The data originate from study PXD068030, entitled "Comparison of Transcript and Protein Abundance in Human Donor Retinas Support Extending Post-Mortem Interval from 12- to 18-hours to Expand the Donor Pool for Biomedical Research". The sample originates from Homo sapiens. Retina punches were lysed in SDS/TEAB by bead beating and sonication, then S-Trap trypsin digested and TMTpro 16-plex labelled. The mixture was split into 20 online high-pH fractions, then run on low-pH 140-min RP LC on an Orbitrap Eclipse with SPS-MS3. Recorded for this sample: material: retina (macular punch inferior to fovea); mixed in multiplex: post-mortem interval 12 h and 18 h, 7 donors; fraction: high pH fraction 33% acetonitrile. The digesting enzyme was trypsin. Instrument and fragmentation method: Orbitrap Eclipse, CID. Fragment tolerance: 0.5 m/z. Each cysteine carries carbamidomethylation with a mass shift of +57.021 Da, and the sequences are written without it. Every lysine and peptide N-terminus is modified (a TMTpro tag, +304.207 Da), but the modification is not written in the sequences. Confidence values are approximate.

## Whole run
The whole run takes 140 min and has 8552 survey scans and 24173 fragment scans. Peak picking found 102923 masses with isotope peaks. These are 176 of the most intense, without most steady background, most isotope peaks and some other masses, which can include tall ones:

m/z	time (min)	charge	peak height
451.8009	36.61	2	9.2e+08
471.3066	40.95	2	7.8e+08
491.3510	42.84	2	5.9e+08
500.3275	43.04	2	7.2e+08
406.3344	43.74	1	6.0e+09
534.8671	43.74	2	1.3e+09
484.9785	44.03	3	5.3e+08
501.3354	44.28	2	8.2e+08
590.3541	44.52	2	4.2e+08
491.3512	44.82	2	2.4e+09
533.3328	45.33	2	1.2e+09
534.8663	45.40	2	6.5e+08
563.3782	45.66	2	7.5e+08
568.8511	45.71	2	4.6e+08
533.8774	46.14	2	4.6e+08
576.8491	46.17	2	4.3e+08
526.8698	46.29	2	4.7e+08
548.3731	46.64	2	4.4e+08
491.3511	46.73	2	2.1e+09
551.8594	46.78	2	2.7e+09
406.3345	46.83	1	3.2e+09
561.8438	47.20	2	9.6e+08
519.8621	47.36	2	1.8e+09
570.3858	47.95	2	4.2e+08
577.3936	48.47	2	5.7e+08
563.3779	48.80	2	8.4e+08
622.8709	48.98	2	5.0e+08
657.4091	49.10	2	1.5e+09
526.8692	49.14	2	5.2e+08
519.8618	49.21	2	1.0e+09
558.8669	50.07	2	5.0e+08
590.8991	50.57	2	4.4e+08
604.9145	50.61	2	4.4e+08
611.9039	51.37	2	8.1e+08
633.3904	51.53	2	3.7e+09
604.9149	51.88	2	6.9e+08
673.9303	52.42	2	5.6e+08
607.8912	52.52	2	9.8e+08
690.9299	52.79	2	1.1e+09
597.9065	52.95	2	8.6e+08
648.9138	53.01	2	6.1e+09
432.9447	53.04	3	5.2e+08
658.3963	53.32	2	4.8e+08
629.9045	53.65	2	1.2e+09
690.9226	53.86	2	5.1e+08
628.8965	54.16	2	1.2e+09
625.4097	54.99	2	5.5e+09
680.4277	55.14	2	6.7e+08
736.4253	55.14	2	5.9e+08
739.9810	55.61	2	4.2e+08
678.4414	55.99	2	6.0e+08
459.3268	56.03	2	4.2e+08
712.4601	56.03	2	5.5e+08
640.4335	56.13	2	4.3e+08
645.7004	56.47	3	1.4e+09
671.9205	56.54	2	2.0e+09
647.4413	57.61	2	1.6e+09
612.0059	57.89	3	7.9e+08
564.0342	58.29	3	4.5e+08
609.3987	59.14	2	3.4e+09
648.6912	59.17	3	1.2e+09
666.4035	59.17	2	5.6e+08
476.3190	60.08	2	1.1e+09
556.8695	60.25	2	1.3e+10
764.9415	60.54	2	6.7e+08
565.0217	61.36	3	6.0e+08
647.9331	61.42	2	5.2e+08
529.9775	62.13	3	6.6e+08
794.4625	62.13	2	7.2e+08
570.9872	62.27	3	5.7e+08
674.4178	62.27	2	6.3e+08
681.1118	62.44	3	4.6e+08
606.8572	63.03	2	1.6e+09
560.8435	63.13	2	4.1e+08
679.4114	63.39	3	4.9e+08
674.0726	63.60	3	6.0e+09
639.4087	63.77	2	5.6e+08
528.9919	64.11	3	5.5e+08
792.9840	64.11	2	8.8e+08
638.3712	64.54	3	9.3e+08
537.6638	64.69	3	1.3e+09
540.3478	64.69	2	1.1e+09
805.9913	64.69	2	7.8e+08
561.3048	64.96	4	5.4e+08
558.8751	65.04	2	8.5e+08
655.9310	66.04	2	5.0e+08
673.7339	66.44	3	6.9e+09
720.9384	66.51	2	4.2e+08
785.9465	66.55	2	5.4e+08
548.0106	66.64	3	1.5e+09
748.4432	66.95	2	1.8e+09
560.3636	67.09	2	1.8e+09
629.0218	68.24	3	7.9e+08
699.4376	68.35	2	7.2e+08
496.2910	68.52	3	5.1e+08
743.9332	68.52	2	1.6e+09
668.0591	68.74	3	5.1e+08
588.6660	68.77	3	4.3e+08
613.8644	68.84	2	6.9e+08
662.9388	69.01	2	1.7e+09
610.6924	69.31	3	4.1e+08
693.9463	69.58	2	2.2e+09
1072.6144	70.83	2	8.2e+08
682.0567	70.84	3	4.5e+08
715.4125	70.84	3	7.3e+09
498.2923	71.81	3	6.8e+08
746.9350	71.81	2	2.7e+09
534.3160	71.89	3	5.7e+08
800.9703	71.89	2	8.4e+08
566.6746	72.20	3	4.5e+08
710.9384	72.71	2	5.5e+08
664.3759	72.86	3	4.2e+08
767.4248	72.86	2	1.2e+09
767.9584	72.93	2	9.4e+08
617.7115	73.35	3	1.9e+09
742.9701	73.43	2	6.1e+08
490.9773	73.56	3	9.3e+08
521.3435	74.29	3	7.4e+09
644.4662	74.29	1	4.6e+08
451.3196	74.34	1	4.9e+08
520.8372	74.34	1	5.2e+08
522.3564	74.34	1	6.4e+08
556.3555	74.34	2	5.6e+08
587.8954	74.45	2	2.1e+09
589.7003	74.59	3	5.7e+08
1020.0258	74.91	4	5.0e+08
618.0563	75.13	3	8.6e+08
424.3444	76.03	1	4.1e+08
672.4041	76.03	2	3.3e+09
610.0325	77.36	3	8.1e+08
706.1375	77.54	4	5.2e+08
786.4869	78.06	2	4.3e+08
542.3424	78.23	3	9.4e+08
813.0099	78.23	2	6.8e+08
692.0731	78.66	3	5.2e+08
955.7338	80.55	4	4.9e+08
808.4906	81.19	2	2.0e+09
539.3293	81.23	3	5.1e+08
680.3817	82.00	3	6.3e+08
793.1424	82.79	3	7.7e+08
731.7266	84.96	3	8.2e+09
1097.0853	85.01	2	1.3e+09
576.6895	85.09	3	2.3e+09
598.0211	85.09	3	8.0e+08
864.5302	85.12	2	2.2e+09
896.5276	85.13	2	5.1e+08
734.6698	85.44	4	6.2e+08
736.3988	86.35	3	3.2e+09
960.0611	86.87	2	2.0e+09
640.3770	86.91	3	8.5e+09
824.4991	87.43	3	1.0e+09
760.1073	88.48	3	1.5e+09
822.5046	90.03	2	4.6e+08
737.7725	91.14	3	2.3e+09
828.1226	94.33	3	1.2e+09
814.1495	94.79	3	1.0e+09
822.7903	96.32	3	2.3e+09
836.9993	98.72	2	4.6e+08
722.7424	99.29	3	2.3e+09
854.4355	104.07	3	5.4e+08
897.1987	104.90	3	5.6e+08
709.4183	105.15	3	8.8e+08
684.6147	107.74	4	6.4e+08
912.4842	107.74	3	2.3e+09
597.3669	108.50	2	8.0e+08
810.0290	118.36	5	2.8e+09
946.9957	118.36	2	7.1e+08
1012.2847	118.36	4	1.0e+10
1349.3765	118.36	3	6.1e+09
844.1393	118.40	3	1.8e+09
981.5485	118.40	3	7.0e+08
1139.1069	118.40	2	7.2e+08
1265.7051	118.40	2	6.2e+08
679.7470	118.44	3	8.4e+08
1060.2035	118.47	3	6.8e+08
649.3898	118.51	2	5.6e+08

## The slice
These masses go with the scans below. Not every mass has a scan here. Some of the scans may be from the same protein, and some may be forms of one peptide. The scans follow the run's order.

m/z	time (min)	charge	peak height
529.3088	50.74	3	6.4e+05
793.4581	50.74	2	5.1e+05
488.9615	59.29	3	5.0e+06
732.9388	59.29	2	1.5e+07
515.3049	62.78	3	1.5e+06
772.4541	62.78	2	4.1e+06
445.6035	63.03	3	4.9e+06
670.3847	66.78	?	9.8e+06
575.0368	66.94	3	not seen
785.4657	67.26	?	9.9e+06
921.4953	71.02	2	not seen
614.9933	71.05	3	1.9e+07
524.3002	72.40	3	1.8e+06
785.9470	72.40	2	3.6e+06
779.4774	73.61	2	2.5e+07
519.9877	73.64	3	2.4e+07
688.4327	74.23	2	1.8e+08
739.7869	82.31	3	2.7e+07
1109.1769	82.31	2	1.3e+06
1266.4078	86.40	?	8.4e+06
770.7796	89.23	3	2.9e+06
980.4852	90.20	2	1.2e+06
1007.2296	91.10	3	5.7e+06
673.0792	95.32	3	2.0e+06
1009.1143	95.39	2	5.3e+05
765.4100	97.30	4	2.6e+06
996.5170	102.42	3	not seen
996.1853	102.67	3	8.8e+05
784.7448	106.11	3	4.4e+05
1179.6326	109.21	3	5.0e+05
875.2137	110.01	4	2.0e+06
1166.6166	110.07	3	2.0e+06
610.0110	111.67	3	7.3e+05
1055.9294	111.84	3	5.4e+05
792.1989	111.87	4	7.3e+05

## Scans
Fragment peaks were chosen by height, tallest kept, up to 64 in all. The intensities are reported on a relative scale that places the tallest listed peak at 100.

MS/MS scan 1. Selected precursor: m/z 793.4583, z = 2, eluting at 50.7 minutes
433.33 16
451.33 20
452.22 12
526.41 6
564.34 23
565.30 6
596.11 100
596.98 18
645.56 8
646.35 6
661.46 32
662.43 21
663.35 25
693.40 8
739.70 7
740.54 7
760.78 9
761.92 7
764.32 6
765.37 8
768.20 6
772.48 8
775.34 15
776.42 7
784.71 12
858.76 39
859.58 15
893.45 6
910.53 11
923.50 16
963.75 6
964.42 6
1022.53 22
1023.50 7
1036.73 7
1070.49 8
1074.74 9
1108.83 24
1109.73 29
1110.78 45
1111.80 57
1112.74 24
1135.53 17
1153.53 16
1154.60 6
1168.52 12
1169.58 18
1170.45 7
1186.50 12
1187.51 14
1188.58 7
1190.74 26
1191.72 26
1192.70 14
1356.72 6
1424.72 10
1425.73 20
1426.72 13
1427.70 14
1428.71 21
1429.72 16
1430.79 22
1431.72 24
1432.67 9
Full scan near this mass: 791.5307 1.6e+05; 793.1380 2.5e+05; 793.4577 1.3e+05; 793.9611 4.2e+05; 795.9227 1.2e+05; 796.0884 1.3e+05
Fragment matches: 663.35 [b3]; 564.34 [y2 or b2]; 1022.53 [b6 or y6]; 451.33 [y1]; 1135.53 [b7]; 433.33 [b1]; 1153.53 [y7]; 923.50 [y5]; 775.34 [b4-NH3]; 784.71 [precursor-H2O^2]; 693.40 [y3]; 764.32 [a4]; 893.45 [b5]; 1154.60 [y7 M+1]
Assignment: QMVETELK, fairly high, 95%
Source protein: 14-3-3 protein epsilon (YWHAE, P62258)

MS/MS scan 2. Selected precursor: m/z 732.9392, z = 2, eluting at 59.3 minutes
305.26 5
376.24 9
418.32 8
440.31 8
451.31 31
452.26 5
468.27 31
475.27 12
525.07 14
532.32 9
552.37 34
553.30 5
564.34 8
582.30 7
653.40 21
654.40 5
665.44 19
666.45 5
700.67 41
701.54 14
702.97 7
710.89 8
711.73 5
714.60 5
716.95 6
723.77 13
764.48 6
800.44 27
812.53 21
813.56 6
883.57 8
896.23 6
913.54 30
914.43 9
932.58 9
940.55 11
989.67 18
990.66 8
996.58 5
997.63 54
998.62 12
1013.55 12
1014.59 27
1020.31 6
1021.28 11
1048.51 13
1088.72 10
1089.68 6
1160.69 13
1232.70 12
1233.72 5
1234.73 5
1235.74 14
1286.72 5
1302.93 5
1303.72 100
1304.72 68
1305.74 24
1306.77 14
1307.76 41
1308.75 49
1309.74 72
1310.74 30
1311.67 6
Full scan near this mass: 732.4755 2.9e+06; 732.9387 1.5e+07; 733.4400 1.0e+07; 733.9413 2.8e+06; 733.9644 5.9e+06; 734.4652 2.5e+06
Fragment matches: 997.63 [y7]; 552.37 [y2]; 451.31 [y1]; 468.27 [b1]; 913.54 [b6]; 1014.59 [b7]; 800.44 [b5]; 812.53 [y4]; 653.40 [b4]; 665.44 [y3]; 723.77 [precursor-H2O^2]; 998.62 [y7 M+1]; 940.55 [y6]; 914.43 [b6 M+1]; 440.31 [a1]; 883.57 [y5]; 564.34 [b3-H2O]; 582.30 [b3]; 813.56 [y4 M+1]; 452.26 [y1 M+1]; 654.40 [b4 M+1]; 996.58 [b7-H2O]; 553.30 [y2 M+1]; 666.45 [y3 M+1]
Assignment: YGGAFLTK, high, 99%
Source protein: Retinol dehydrogenase 5 (RDH5, Q92781)

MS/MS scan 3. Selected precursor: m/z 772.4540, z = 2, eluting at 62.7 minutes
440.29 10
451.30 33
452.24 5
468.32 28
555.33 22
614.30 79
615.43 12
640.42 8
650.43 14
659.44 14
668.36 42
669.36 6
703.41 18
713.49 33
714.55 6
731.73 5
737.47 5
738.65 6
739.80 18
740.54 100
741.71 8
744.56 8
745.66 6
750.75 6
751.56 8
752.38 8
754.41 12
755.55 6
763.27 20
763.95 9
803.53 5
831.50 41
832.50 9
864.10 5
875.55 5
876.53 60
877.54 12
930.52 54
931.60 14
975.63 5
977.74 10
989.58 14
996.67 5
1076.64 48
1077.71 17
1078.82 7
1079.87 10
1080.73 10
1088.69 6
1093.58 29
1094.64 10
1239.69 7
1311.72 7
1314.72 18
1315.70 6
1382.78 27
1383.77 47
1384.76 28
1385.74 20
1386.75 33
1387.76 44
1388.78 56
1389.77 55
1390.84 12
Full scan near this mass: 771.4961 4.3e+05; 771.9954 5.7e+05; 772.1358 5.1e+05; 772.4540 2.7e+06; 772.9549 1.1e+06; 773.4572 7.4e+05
Fragment matches: 614.30 [y2]; 876.53 [y4]; 930.52 [b5]; 1076.64 [y6]; 668.36 [b3]; 831.50 [b4]; 451.30 [y1]; 713.49 [y3]; 1093.58 [b6]; 468.32 [b1]; 555.33 [b2]; 763.27 [precursor-H2O^2]; 1077.71 [y6 M+1]; 650.43 [b3-H2O]; 989.58 [y5]; 931.60 [b5 M+1]; 615.43 [y2 M+1]; 877.54 [y4 M+1]; 1094.64 [b6 M+1]; 440.29 [a1]; 832.50 [b4 M+1]; 640.42 [a3]; 714.55 [y3 M+1]; 669.36 [b3 M+1]; 452.24 [y1 M+1]; 803.53 [a4]
Assignment: YSIYVYK, high, 99%
Source protein: Histone H2B type 3-B (H2BC26, Q8N257) (or a close relative)

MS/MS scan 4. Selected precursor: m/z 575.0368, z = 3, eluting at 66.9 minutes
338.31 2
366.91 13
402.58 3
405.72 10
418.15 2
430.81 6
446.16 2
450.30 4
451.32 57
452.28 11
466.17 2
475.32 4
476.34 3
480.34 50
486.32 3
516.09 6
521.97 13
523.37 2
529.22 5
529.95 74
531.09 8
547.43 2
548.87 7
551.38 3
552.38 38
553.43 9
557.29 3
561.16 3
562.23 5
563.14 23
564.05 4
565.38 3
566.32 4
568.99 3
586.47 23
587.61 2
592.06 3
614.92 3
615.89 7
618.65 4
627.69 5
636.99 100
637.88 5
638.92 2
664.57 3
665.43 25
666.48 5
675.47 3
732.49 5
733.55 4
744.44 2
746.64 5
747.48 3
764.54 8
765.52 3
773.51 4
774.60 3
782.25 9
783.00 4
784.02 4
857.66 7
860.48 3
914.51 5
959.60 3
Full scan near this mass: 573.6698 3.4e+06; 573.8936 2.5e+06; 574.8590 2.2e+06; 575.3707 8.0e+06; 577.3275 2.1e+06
Fragment matches: 636.99 [b10^2]; 529.95 [b8^2]; 451.32 [y1]; 480.34 [b7^2]; 552.38 [y2]; 665.43 [y3]; 586.47 [b9^2]; 366.91 [b5^2]; 452.28 [y1 M+1]; 553.43 [y2 M+1]; 764.54 [y4]; 732.49 [b5]; 666.48 [y3 M+1]; 475.32 [b2]; 675.47 [b4]; 860.48 [b6]; 959.60 [b7]; 765.52 [y4 M+1]
Assignment: AVSLGQVVITK, high, 99%
Source protein: Lysine-specific demethylase 4B (KDM4B, O94953)

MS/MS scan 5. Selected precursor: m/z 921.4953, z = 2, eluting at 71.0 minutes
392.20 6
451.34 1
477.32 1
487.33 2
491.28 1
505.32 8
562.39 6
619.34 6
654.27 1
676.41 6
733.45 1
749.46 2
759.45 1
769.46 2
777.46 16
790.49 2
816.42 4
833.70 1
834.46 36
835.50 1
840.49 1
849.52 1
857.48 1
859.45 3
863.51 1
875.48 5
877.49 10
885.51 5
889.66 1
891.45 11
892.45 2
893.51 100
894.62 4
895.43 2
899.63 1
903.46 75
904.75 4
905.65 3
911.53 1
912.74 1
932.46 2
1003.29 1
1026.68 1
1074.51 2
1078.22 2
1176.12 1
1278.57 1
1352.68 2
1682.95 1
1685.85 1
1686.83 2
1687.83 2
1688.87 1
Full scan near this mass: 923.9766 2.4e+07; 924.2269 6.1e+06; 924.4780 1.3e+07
Fragment matches: 903.46 [a4]; 676.41 [y9^2]
Assignment: WYYNAAGFNK, fairly high, 90%
Source protein: Cytochrome b-c1 complex subunit 7 (UQCRB, P14927)

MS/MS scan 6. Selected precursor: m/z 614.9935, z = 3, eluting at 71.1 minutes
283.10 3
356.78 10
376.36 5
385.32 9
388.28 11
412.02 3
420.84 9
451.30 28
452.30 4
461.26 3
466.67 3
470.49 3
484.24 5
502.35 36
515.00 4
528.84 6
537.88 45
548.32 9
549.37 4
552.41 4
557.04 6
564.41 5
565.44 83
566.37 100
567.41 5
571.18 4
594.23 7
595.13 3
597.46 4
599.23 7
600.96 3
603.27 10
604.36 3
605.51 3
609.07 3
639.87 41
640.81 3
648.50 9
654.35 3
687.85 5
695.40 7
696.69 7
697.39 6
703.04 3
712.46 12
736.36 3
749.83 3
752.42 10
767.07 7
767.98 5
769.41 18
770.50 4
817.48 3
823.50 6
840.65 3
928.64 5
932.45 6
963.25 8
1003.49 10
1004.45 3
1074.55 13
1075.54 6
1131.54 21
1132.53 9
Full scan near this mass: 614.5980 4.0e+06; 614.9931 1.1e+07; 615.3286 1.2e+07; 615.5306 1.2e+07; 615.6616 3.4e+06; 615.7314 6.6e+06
Fragment matches: 566.37 [b7^2]; 565.44 [y2]; 537.88 [b6^2]; 639.87 [b8^2]; 502.35 [b5^2]; 451.30 [y1]; 1131.54 [b7]; 769.41 [y4]; 1074.55 [b6]; 712.46 [y3]; 356.78 [y3^2]; 1003.49 [b5]; 752.42 [y4-NH3]; 385.32 [y4^2]; 548.32 [y2-NH3]; 420.84 [y5^2]; 1132.53 [b7 M+1]; 695.40 [y3-NH3]; 823.50 [y5-NH3]; 1075.54 [b6 M+1]; 932.45 [b4]; 452.30 [y1 M+1]; 549.37 [y2-NH3 M+1]; 770.50 [y4 M+1]; 1004.45 [b5 M+1]; 817.48 [b3]; 654.35 [b2]
Assignment: WYYN(deam)AAGFNK, high, 98%
Source protein: Cytochrome b-c1 complex subunit 7 (UQCRB, P14927)

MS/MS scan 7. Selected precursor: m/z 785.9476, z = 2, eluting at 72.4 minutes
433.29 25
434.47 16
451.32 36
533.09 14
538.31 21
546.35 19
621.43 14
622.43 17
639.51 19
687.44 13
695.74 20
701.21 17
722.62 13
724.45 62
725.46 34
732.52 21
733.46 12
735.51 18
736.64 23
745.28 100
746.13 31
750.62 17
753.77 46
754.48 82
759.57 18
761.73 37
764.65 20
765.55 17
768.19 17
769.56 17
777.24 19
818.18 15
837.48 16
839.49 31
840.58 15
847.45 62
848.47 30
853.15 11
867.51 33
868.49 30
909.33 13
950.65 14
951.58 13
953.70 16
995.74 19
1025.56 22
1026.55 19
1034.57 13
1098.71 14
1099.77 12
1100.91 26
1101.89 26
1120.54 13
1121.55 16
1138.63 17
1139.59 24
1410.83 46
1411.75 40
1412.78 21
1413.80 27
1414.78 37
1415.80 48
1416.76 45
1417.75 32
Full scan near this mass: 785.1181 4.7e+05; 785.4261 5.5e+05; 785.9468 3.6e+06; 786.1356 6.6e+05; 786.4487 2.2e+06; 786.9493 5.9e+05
Fragment matches: 724.45 [y3]; 847.45 [b4]; 451.32 [y1]; 725.46 [y3 M+1]; 839.49 [y4]; 848.47 [b4 M+1]; 433.29 [b1]; 1025.56 [y5]; 732.52 [b3]; 538.31 [y2]; 777.24 [precursor-H2O^2]; 546.35 [b2]; 1138.63 [y6]; 840.58 [y4 M+1]; 1120.54 [b6]; 733.46 [b3 M+1]
Assignment: QLWDWSK, high, 99%
Source protein: Insulin receptor (INSR, P06213)

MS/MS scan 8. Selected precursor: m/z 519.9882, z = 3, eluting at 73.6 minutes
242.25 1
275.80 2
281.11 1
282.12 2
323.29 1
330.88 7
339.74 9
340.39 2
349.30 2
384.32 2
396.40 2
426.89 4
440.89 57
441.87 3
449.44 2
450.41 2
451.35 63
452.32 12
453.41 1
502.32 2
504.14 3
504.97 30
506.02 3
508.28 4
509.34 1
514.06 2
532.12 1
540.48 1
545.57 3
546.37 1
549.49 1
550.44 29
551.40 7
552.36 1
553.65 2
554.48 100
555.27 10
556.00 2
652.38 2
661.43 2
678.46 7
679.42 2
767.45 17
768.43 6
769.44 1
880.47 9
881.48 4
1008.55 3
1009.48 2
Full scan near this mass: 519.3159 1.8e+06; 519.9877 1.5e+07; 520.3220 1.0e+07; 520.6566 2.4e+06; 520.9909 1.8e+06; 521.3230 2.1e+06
Fragment matches: 554.48 [b7^2]; 451.35 [y1]; 440.89 [b5^2]; 504.97 [b6^2]; 550.44 [y2]; 767.45 [b4]; 452.32 [y1 M+1]; 339.74 [y3^2]; 880.47 [b5]; 551.40 [y2 M+1]; 678.46 [y3]; 768.43 [b4 M+1]; 881.48 [b5 M+1]; 1008.55 [b6]; 396.40 [y4^2]; 514.06 [precursor-H2O^3]; 652.38 [b3]; 679.42 [y3 M+1]; 1009.48 [b6 M+1]
Assignment: SLFDIQVK, high, 99%
Source protein: Glycogen phosphorylase, muscle form (PYGM, P11217)

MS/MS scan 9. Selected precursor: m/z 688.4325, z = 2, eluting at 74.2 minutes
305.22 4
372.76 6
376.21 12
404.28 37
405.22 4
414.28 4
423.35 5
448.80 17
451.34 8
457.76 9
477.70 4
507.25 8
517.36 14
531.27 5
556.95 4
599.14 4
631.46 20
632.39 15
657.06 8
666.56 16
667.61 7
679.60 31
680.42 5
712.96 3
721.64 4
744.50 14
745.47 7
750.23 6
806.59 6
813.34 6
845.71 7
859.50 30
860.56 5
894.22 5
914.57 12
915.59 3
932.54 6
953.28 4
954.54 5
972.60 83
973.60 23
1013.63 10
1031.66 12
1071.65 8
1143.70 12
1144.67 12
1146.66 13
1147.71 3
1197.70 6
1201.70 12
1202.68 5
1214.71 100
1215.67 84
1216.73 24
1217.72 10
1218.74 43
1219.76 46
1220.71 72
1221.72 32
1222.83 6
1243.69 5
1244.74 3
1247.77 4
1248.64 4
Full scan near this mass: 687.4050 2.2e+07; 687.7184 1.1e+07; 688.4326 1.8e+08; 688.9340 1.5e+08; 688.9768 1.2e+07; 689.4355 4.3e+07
Fragment matches: 972.60 [y9]; 404.28 [b1]; 679.60 [precursor-H2O^2]; 859.50 [y8]; 973.60 [y9 M+1]; 631.46 [b3]; 632.39 [y6]; 517.36 [b2]; 744.50 [b4]; 1031.66 [b7]; 914.57 [b6-H2O]; 376.21 [a1]; 1201.70 [b9]; 1013.63 [b7-H2O]; 932.54 [b6]; 954.54 [y9-H2O]; 1202.68 [b9 M+1]; 860.56 [y8 M+1]; 531.27 [y5]; 405.22 [b1 M+1]
Assignment: VINITSVLGR, high, 99%
Source protein: Retinol dehydrogenase 5 (RDH5, Q92781)

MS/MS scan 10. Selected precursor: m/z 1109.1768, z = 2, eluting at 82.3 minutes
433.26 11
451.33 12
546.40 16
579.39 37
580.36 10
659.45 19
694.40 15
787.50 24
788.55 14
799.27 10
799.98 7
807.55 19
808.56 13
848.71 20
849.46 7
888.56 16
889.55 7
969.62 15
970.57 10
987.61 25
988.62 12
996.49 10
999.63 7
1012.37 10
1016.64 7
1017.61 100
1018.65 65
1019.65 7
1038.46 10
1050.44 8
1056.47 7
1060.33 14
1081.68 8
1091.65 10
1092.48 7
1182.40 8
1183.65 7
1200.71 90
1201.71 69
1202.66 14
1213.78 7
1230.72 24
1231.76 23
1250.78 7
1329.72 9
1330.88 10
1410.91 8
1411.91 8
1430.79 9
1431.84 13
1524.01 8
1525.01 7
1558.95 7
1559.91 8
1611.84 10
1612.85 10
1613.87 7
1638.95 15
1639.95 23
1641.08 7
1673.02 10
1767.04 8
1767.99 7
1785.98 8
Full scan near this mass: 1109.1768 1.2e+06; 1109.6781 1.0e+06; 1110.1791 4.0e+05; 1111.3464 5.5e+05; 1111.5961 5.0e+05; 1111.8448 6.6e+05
Fragment matches: 1017.61 [y7]; 1200.71 [b8]; 1201.71 [b8 M+1]; 1018.65 [y7 M+1]; 579.39 [y3]; 987.61 [b6]; 1230.72 [y9]; 787.50 [b4]; 1231.76 [y9 M+1]; 659.45 [b3]; 807.55 [y5]; 546.40 [b2]; 888.56 [b5]; 969.62 [b6-H2O]; 694.40 [y4]; 1638.95 [b12]; 788.55 [b4 M+1]; 988.62 [b6 M+1]; 451.33 [y1]; 433.26 [b1]; 580.36 [y3 M+1]; 1329.72 [y10]; 1430.79 [y11]; 1411.91 [b10 M+1]; 1524.01 [b11]; 1410.91 [b10]; 1559.91 [y12 M+1]; 999.63 [y7-H2O]; 1525.01 [b11 M+1]; 889.55 [b5 M+1]; 1213.78 [y9-NH3]; 1558.95 [y12]
Assignment: QLLQTVNVPIIDGAK, high, 99%
Source protein: A-kinase anchor protein 12 (AKAP12, Q02952)

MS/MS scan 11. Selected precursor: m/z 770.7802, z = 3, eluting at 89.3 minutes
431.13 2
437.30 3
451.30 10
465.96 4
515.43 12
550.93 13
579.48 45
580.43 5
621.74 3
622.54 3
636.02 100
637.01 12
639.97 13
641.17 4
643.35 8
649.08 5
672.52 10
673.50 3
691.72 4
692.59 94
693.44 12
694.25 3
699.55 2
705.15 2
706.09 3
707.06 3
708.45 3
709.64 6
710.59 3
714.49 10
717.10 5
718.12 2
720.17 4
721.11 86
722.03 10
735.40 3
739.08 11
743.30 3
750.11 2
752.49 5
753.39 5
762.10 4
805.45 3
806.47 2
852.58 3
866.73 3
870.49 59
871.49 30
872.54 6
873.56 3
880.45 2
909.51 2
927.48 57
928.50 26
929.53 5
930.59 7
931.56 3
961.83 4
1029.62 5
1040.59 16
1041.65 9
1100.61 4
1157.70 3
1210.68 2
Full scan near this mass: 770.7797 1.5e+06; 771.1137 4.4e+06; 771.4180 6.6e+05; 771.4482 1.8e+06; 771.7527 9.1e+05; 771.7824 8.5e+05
Fragment matches: 636.02 [b11^2]; 692.59 [b12^2]; 721.11 [b13^2]; 870.49 [y7]; 927.48 [y8]; 579.48 [b10^2]; 871.49 [y7 M+1]; 928.50 [y8 M+1]; 1040.59 [y9]; 550.93 [b9^2]; 515.43 [b8^2]; 672.52 [y5]; 1041.65 [y9 M+1]; 930.59 [b7]; 1029.62 [b8]; 1100.61 [b9]; 852.58 [y7-H2O]; 673.50 [y5 M+1]; 1157.70 [b10]; 931.56 [b7 M+1]; 1210.68 [y11]
Assignment: GLVNNAGVAGIIGPTPWLTR, fairly high, 90%
Source protein: Retinol dehydrogenase 5 (RDH5, Q92781)

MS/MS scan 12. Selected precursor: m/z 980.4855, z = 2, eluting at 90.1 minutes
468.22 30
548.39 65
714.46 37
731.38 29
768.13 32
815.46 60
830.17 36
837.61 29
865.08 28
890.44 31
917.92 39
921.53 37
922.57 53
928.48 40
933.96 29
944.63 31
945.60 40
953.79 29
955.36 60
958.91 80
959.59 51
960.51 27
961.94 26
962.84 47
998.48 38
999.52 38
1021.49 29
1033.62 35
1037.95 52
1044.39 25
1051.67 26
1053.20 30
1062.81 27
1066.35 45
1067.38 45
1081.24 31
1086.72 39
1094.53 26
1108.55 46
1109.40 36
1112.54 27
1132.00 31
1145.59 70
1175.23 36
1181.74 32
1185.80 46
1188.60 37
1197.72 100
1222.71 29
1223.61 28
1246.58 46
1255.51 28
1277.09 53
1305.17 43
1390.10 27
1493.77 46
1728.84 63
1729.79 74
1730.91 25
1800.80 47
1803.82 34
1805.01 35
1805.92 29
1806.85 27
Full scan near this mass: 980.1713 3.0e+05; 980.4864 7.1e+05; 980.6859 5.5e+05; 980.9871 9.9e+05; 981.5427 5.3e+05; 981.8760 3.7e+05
Fragment matches: 1729.79 [b11 M+1]; 1145.59 [y9]; 1728.84 [b11]; 815.46 [b4]; 1246.58 [y10]; 998.48 [y8]; 714.46 [b3]; 944.63 [b5-H2O]; 468.22 [b1]; 1222.71 [b7]; 1223.61 [b7 M+1]
Assignment: YFVTFPYPYMN(deam)GR, fairly high, 85%; other, very low, 15%
Source protein: Leucine--tRNA ligase, cytoplasmic (LARS1, Q9P2J5)

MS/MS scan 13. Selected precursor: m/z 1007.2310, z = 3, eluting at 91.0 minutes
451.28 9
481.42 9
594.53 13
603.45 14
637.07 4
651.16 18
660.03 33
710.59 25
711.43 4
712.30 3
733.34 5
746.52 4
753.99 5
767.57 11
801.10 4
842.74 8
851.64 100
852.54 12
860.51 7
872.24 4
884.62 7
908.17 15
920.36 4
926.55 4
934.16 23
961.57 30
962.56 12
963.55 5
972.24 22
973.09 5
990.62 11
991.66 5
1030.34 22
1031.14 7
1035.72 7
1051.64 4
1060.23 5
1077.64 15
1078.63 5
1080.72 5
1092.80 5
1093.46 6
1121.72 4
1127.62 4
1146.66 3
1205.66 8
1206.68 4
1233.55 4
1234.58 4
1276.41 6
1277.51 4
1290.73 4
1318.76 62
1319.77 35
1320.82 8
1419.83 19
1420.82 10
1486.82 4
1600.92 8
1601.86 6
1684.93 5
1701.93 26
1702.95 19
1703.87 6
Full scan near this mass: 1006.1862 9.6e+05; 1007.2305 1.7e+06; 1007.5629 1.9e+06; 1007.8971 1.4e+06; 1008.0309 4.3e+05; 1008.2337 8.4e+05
Fragment matches: 851.64 [y13^2]; 1318.76 [b10]; 1319.77 [b10 M+1]; 660.03 [b10^2]; 961.57 [b7]; 1701.93 [y13]; 710.59 [y10^2]; 1030.34 [y16^2]; 972.24 [b16^2]; 1702.95 [y13 M+1]; 1419.83 [y10]; 908.17 [y14^2]; 1077.64 [y7]; 603.45 [b9^2]; 962.56 [b7 M+1]; 767.57 [y11^2]; 990.62 [y6]; 1420.82 [y10 M+1]; 451.28 [y1]; 481.42 [b7^2]; 1205.66 [b9]; 1600.92 [b13]; 860.51 [b6]; 1601.86 [b13 M+1]; 1078.63 [y7 M+1]; 991.66 [y6 M+1]; 1080.72 [y17^2]; 1684.93 [y13-NH3]; 1486.82 [b12]; 801.10 [b13^2]; 1206.68 [b9 M+1]; 746.52 [b5]; 1290.73 [a10]
Assignment: AVASLNTPFIPANPNMSPLESIK, high, 99%
Source protein: Bifunctional epoxide hydrolase 2 (EPHX2, P34913)

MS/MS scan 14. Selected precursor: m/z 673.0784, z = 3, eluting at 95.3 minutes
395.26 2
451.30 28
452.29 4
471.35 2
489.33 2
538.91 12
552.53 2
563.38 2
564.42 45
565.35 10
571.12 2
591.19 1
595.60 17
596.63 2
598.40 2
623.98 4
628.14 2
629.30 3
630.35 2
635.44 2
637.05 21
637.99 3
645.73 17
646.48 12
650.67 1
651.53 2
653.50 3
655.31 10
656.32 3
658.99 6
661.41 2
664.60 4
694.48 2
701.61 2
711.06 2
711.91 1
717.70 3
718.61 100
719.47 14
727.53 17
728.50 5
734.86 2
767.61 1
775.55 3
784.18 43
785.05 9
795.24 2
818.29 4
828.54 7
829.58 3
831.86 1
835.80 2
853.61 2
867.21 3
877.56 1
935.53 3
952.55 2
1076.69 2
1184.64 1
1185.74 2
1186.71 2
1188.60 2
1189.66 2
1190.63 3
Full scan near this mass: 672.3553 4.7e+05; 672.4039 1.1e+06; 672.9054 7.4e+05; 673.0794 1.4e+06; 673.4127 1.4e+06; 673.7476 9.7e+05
Fragment matches: 718.61 [b10-H2O^2 or y10^2]; 564.42 [y2]; 784.18 [b11^2]; 451.30 [y1]; 637.05 [b9-H2O^2]; 645.73 [b9^2]; 595.60 [b8^2]; 727.53 [y3]; 538.91 [b7^2]; 565.35 [y2 M+1]; 828.54 [y4]; 728.50 [y3 M+1]; 452.29 [y1 M+1]; 653.50 [y9-H2O^2]; 829.58 [y4 M+1]; 1189.66 [b8]; 694.48 [b3]; 489.33 [b6^2]
Assignment: YLIPDAVITYIK, high, 99%
Source protein: Nicotinamide/nicotinic acid mononucleotide adenylyltransferase 3 (NMNAT3, Q96T66)

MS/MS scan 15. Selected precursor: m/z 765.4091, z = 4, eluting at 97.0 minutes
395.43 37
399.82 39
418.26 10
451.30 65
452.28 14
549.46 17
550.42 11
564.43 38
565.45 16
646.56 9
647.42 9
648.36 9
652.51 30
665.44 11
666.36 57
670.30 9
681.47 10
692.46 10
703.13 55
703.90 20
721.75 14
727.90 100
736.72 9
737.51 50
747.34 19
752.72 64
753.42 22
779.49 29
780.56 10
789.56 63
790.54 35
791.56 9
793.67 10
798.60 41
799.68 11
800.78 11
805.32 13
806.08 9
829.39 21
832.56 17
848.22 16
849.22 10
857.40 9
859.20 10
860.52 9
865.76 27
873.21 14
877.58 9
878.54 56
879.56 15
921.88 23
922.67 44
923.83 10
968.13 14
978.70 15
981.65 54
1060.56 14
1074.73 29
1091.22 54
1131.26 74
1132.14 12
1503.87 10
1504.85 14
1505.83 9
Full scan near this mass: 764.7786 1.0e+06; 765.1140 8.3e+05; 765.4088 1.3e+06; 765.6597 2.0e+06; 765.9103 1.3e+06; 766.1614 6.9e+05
Fragment matches: 727.90 [y15^3]; 1131.26 [b16^2]; 451.30 [y1]; 666.36 [b3]; 878.54 [b5]; 981.65 [b14^2]; 1091.22 [y15^2]; 798.60 [y4]; 399.82 [y4^2]; 564.43 [y2]; 1074.73 [b15^2]; 779.49 [b4]; 549.46 [y6^2]; 565.45 [y2 M+1]; 879.56 [b5 M+1]; 978.70 [y13^2]; 452.28 [y1 M+1]; 805.32 [y10^2]; 799.68 [y4 M+1]; 860.52 [b5-H2O or y11-H2O^2]
Assignment: DFVLVPQMSQHMEDWIPHLK, high, 99%
Source protein: Bifunctional epoxide hydrolase 2 (EPHX2, P34913)

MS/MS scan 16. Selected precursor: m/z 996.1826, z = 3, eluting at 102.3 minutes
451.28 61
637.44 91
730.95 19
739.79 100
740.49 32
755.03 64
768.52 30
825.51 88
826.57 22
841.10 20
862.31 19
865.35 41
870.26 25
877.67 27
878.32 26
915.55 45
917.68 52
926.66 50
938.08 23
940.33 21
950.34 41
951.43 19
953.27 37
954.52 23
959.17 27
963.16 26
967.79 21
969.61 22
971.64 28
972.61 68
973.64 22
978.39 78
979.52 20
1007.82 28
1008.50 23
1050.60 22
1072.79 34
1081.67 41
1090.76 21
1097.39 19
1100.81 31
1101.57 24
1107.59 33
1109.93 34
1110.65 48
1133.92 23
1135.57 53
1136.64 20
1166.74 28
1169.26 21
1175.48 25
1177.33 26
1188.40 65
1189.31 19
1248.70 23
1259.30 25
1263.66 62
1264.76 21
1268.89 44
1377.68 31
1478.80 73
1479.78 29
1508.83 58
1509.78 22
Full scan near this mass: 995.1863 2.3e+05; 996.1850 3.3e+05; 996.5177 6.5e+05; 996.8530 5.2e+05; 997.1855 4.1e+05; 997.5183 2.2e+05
Fragment matches: 739.79 [b11^2]; 637.44 [y2]; 825.51 [y4]; 1478.80 [b11]; 972.61 [y5]; 755.03 [y9^2]; 1263.66 [b9]; 451.28 [y1]; 1508.83 [y9]; 1135.57 [y6]; 917.68 [b14-H2O^2]; 926.66 [b14^2]; 1268.89 [b19^2]; 1081.67 [b16^2]; 865.35 [b5]; 1109.93 [b17^2]; 1072.79 [b16-H2O^2]; 1107.59 [b7]; 1377.68 [b10]; 768.52 [y3]; 1479.78 [b11 M+1]; 1166.74 [b18-H2O^2]; 870.26 [b13^2]; 1175.48 [b18^2]; 954.52 [y5-H2O]; 1248.70 [y7]; 1008.50 [b15^2]; 1509.78 [y9 M+1]; 826.57 [y4 M+1]; 973.64 [y5 M+1]; 940.33 [y13^2]; 1264.76 [b9 M+1]; 730.95 [b11-H2O^2]; 862.31 [y11^2]
Assignment: ECGTIIEGVNTPYLYFGMWK, high, 99%
Source protein: Lysine-specific demethylase 4B (KDM4B, O94953)

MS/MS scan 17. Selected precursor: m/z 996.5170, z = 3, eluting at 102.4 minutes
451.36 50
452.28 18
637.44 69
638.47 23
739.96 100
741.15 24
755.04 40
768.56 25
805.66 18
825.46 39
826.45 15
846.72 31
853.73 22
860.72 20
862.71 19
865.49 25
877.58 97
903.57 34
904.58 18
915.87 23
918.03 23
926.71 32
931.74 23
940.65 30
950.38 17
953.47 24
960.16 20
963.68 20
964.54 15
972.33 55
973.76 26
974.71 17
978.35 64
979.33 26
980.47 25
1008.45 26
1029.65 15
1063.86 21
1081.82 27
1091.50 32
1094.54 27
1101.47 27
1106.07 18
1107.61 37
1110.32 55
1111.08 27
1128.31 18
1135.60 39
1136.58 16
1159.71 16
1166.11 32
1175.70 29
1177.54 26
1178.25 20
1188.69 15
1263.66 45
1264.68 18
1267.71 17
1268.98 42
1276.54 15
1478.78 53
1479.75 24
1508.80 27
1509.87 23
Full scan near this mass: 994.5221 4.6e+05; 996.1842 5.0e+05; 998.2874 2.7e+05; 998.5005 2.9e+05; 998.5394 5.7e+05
Fragment matches: 739.96 [b11^2]; 637.44 [y2]; 1110.32 [b17^2]; 1478.78 [b11]; 451.36 [y1]; 1263.66 [b9]; 1268.98 [b19^2]; 755.04 [y9^2]; 825.46 [y4]; 1135.60 [y6]; 1107.61 [b7]; 926.71 [b14^2]; 940.65 [y13^2]; 1175.70 [b18^2]; 1508.80 [y9]; 1081.82 [b16^2]; 865.49 [b5]; 768.56 [y3]; 1479.75 [b11 M+1]; 638.47 [y2 M+1]; 1509.87 [y9 M+1]; 862.71 [y11^2]; 1264.68 [b9 M+1]; 452.28 [y1 M+1]; 805.66 [y10^2]; 1136.58 [y6 M+1]; 1159.71 [y17-H2O^2]; 826.45 [y4 M+1]
Assignment: ECGTIIEGVNTPYLYFGMWK selected as M+1, high, 99%
Source protein: Lysine-specific demethylase 4B (KDM4B, O94953)

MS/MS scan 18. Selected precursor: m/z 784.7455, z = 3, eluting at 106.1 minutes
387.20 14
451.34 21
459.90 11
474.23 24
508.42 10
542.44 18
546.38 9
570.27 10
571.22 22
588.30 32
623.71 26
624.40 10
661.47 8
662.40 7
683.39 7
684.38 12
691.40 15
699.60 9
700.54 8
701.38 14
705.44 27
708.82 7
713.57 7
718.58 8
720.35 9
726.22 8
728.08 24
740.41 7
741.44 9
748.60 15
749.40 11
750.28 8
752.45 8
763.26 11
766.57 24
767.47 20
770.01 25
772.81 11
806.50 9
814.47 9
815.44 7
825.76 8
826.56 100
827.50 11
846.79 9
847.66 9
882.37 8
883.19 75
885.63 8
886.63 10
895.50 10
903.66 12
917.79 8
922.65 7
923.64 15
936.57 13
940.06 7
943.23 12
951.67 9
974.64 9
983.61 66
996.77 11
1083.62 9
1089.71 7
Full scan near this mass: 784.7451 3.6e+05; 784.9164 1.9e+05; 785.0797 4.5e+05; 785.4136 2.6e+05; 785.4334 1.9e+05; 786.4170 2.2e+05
Fragment matches: 826.56 [b11^2]; 883.19 [b12^2]; 983.61 [b14^2]; 588.30 [y5]; 705.44 [b9^2]; 770.01 [b10^2]; 474.23 [y4]; 571.22 [y5-NH3]; 701.38 [y6]; 387.20 [y3]; 936.57 [b6]; 684.38 [y6-NH3]; 570.27 [y5-H2O]; 814.47 [y7]; 974.64 [b14-H2O^2]; 1083.62 [b7]; 708.82 [y11^2]; 1089.71 [b16^2]; 683.39 [y6-H2O]; 940.06 [b13^2]
Assignment: ALNFSVFYYEILNSPDR, high, 99%
Source protein: 14-3-3 protein epsilon (YWHAE, P62258)

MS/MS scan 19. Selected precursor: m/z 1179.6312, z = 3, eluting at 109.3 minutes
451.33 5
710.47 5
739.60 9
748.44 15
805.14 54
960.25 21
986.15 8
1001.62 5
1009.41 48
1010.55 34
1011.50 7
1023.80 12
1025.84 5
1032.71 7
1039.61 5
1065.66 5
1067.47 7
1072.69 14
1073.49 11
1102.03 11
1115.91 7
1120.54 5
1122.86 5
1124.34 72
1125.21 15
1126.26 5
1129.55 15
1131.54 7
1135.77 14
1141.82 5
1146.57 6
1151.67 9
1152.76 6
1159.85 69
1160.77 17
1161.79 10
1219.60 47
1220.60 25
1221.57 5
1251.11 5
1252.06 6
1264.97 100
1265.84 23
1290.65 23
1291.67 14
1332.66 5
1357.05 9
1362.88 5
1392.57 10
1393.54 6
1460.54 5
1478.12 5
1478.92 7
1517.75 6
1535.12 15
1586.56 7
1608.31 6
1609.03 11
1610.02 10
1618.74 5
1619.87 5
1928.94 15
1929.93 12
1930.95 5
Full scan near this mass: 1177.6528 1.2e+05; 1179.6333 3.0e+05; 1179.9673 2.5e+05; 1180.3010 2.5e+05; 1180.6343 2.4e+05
Fragment matches: 1264.97 [b22^2]; 1124.34 [b19^2]; 1159.85 [b20^2]; 805.14 [b12^2]; 1009.41 [y10]; 1219.60 [y12]; 1220.60 [y12 M+1]; 1290.65 [y13]; 960.25 [b15^2]; 1928.94 [y20]; 1535.12 [b28^2]; 748.44 [b11^2]; 1291.67 [y13 M+1]; 1929.93 [y20 M+1]; 1609.03 [b12]; 1392.57 [b25^2]; 1610.02 [b12 M+1]; 739.60 [b11-H2O^2]; 1357.05 [b24^2]; 1608.31 [b29^2]; 1517.75 [y16]; 1618.74 [y17]; 451.33 [y4-H2O]; 1619.87 [y17 M+1]; 1001.62 [b16-H2O^2]
Assignment: SHIQSLPDLSLLPNVTGGLAPLPSAGDLFSTD, fairly high, 90%
Source protein: Regulation of nuclear pre-mRNA domain-containing protein 1B (RPRD1B, Q9NQG5)

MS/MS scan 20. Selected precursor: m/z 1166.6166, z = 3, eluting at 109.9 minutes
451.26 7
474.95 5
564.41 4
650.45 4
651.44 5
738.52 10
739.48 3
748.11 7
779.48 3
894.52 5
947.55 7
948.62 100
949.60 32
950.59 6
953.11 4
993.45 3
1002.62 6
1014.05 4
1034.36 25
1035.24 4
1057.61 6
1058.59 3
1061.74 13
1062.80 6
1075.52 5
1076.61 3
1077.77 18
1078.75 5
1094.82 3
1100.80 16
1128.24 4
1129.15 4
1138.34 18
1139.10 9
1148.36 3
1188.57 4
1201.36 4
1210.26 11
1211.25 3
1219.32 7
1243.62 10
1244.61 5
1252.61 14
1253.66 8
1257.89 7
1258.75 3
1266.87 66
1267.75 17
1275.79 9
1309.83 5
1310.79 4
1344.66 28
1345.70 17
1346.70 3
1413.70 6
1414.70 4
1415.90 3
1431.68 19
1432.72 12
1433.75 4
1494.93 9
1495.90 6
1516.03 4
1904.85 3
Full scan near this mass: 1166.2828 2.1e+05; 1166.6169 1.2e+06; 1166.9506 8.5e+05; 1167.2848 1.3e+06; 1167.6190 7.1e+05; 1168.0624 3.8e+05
Fragment matches: 948.62 [y6]; 1266.87 [b20-H2O^2]; 949.60 [y6 M+1]; 1344.66 [b9]; 1034.36 [y16^2]; 1431.68 [b10]; 1077.77 [y17^2]; 1345.70 [b9 M+1]; 1061.74 [y7]; 1432.72 [b10 M+1]; 1210.26 [b19-H2O^2]; 738.52 [y4]; 1243.62 [b8]; 1494.93 [y11]; 1275.79 [b20^2]; 451.26 [y1]; 748.11 [y11^2]; 1219.32 [b19^2]; 1057.61 [b6]; 1002.62 [b15^2]; 1062.80 [y7 M+1]; 1413.70 [b10-H2O]; 1495.90 [y11 M+1]; 651.44 [y3]; 1309.83 [y9]; 474.95 [y6^2]; 1244.61 [b8 M+1]; 894.52 [b5]; 1128.24 [y18^2]; 650.45 [b3]; 953.11 [b14^2]; 1310.79 [y9 M+1]; 1414.70 [b10-H2O M+1]; 564.41 [y2]; 779.48 [b4]; 739.48 [y4 M+1]; 1058.59 [b6 M+1]; 1904.85 [b14]; 993.45 [b15-H2O^2]
Assignment: FVVEDYDATSPNDFVGQFTLPLSSLK, high, 99%
Source protein: 1-phosphatidylinositol 4,5-bisphosphate phosphodiesterase delta-3 (PLCD3, Q8N3E9)

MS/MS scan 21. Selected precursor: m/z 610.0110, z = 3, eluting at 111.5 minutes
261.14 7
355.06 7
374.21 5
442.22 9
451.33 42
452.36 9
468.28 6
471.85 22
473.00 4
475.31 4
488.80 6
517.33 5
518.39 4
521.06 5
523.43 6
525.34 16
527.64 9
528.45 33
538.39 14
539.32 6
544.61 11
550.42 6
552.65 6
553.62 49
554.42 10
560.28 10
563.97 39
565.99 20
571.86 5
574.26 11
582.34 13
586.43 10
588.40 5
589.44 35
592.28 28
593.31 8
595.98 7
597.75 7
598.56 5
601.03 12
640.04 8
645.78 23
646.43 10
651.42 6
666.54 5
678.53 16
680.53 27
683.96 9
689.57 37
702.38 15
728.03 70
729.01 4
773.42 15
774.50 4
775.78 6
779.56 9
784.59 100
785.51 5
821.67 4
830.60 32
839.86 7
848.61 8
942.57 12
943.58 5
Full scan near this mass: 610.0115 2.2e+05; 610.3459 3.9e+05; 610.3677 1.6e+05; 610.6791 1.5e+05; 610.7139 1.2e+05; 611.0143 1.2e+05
Fragment matches: 784.59 [b11^2]; 728.03 [b10^2]; 563.97 [b7^2]; 528.45 [b6^2]; 678.53 [b9^2]; 773.42 [y7]; 702.38 [y6]; 942.57 [b5]; 779.56 [b4]; 848.61 [b12^2]; 261.14 [y2]; 666.54 [b3]; 588.40 [y5]; 374.21 [y3]; 943.58 [b5 M+1]; 774.50 [y7 M+1]
Assignment: LTFLYLANDVIQN, fairly high, 90%
Source protein: Regulation of nuclear pre-mRNA domain-containing protein 1B (RPRD1B, Q9NQG5) (or a close relative)

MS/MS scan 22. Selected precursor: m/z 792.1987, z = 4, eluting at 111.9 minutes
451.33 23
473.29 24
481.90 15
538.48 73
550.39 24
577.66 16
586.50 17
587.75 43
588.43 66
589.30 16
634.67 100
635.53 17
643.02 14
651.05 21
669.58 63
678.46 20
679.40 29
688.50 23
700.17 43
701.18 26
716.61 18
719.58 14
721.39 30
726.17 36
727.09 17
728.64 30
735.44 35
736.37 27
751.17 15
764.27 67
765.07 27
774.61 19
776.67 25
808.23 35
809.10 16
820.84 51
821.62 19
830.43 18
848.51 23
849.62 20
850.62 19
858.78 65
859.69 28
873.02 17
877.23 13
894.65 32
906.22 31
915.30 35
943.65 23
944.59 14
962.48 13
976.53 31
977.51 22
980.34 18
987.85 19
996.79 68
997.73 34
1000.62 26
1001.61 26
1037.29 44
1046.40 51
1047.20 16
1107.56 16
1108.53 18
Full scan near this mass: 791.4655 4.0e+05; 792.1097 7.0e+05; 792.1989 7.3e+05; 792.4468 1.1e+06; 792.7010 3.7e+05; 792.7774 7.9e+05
Fragment matches: 996.79 [y14^2]; 588.43 [b3]; 858.78 [y12^2]; 1046.40 [y15^2]; 808.23 [y11^2]; 915.30 [y13^2]; 735.44 [y16^3]; 679.40 [y3]; 776.67 [b11^2]; 550.39 [y2]; 451.33 [y1]; 848.51 [b5]; 651.05 [y8^2]; 830.43 [b5-H2O]; 586.50 [y7^2]; 589.30 [b3 M+1]; 751.17 [y10^2]; 719.58 [b4]; 877.23 [b13^2]; 962.48 [b6]
Assignment: AVLMENIVYLTNSLELEHIEVK, high, 99%
Source protein: Leucine--tRNA ligase, cytoplasmic (LARS1, Q9P2J5)

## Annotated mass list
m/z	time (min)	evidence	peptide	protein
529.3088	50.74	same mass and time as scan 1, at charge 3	QMVETELK	YWHAE
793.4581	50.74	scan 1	QMVETELK	YWHAE
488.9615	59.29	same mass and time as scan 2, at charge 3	YGGAFLTK	RDH5
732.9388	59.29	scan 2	YGGAFLTK	RDH5
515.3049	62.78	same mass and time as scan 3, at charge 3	YSIYVYK	H2BC26 (or a close relative)
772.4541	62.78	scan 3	YSIYVYK	H2BC26 (or a close relative)
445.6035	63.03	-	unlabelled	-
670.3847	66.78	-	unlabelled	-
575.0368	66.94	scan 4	AVSLGQVVITK	KDM4B
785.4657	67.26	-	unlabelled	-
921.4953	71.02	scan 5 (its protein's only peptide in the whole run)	WYYNAAGFNK	UQCRB (rests on one peptide)
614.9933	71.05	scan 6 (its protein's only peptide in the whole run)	WYYN(deam)AAGFNK	UQCRB (rests on one peptide)
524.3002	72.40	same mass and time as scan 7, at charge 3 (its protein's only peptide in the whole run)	QLWDWSK	INSR (rests on one peptide)
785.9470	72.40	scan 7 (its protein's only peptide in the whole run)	QLWDWSK	INSR (rests on one peptide)
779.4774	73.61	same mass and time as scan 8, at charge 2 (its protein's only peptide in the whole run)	SLFDIQVK	PYGM (rests on one peptide)
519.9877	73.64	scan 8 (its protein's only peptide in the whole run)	SLFDIQVK	PYGM (rests on one peptide)
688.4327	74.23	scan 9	VINITSVLGR	RDH5
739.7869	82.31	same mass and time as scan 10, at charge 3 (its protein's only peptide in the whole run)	QLLQTVNVPIIDGAK	AKAP12 (rests on one peptide)
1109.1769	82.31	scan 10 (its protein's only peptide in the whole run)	QLLQTVNVPIIDGAK	AKAP12 (rests on one peptide)
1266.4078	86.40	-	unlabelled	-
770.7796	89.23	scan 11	GLVNNAGVAGIIGPTPWLTR	RDH5
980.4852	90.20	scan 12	YFVTFPYPYMN(deam)GR	LARS1
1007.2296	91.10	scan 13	AVASLNTPFIPANPNMSPLESIK	EPHX2
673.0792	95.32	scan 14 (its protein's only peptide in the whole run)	YLIPDAVITYIK	NMNAT3 (rests on one peptide)
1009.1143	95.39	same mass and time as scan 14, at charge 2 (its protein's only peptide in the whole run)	YLIPDAVITYIK	NMNAT3 (rests on one peptide)
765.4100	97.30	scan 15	DFVLVPQMSQHMEDWIPHLK	EPHX2
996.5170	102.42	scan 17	ECGTIIEGVNTPYLYFGMWK selected as M+1	KDM4B
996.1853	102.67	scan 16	ECGTIIEGVNTPYLYFGMWK	KDM4B
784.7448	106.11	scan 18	ALNFSVFYYEILNSPDR	YWHAE
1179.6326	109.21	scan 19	SHIQSLPDLSLLPNVTGGLAPLPSAGDLFSTD	RPRD1B
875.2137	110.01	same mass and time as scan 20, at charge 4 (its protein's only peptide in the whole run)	FVVEDYDATSPNDFVGQFTLPLSSLK	PLCD3 (rests on one peptide)
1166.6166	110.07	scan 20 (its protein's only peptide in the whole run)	FVVEDYDATSPNDFVGQFTLPLSSLK	PLCD3 (rests on one peptide)
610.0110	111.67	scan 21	LTFLYLANDVIQN	RPRD1B (or a close relative)
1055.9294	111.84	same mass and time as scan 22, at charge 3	AVLMENIVYLTNSLELEHIEVK	LARS1
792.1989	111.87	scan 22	AVLMENIVYLTNSLELEHIEVK	LARS1

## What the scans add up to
- Scans 1 and 18: 2 peptides of 14-3-3 protein epsilon (YWHAE, P62258). These scans cover residues 87-94 and 174-190 of its 255 residues.
- Scans 2, 9 and 11: 3 peptides of Retinol dehydrogenase 5 (RDH5, Q92781). These scans cover residues 107-126, 158-167 and 237-244 of its 318 residues.
- Scans 4, 16 and 17: 2 peptides of Lysine-specific demethylase 4B (KDM4B, O94953). These scans cover residues 164-183 and 918-928 of its 1096 residues.
- Scans 12 and 22: 2 peptides of Leucine--tRNA ligase, cytoplasmic (LARS1, Q9P2J5). These scans cover residues 46-58 and 1018-1039 of its 1176 residues.
- Scans 13 and 15: 2 peptides of Bifunctional epoxide hydrolase 2 (EPHX2, P34913). These scans cover residues 354-376 and 496-515 of its 555 residues.
- Scans 19 and 21: 2 peptides of Regulation of nuclear pre-mRNA domain-containing protein 1B (RPRD1B, Q9NQG5). These scans cover residues 57-69 and 295-326 of its 326 residues. 1 of the peptides could also come from a close relative.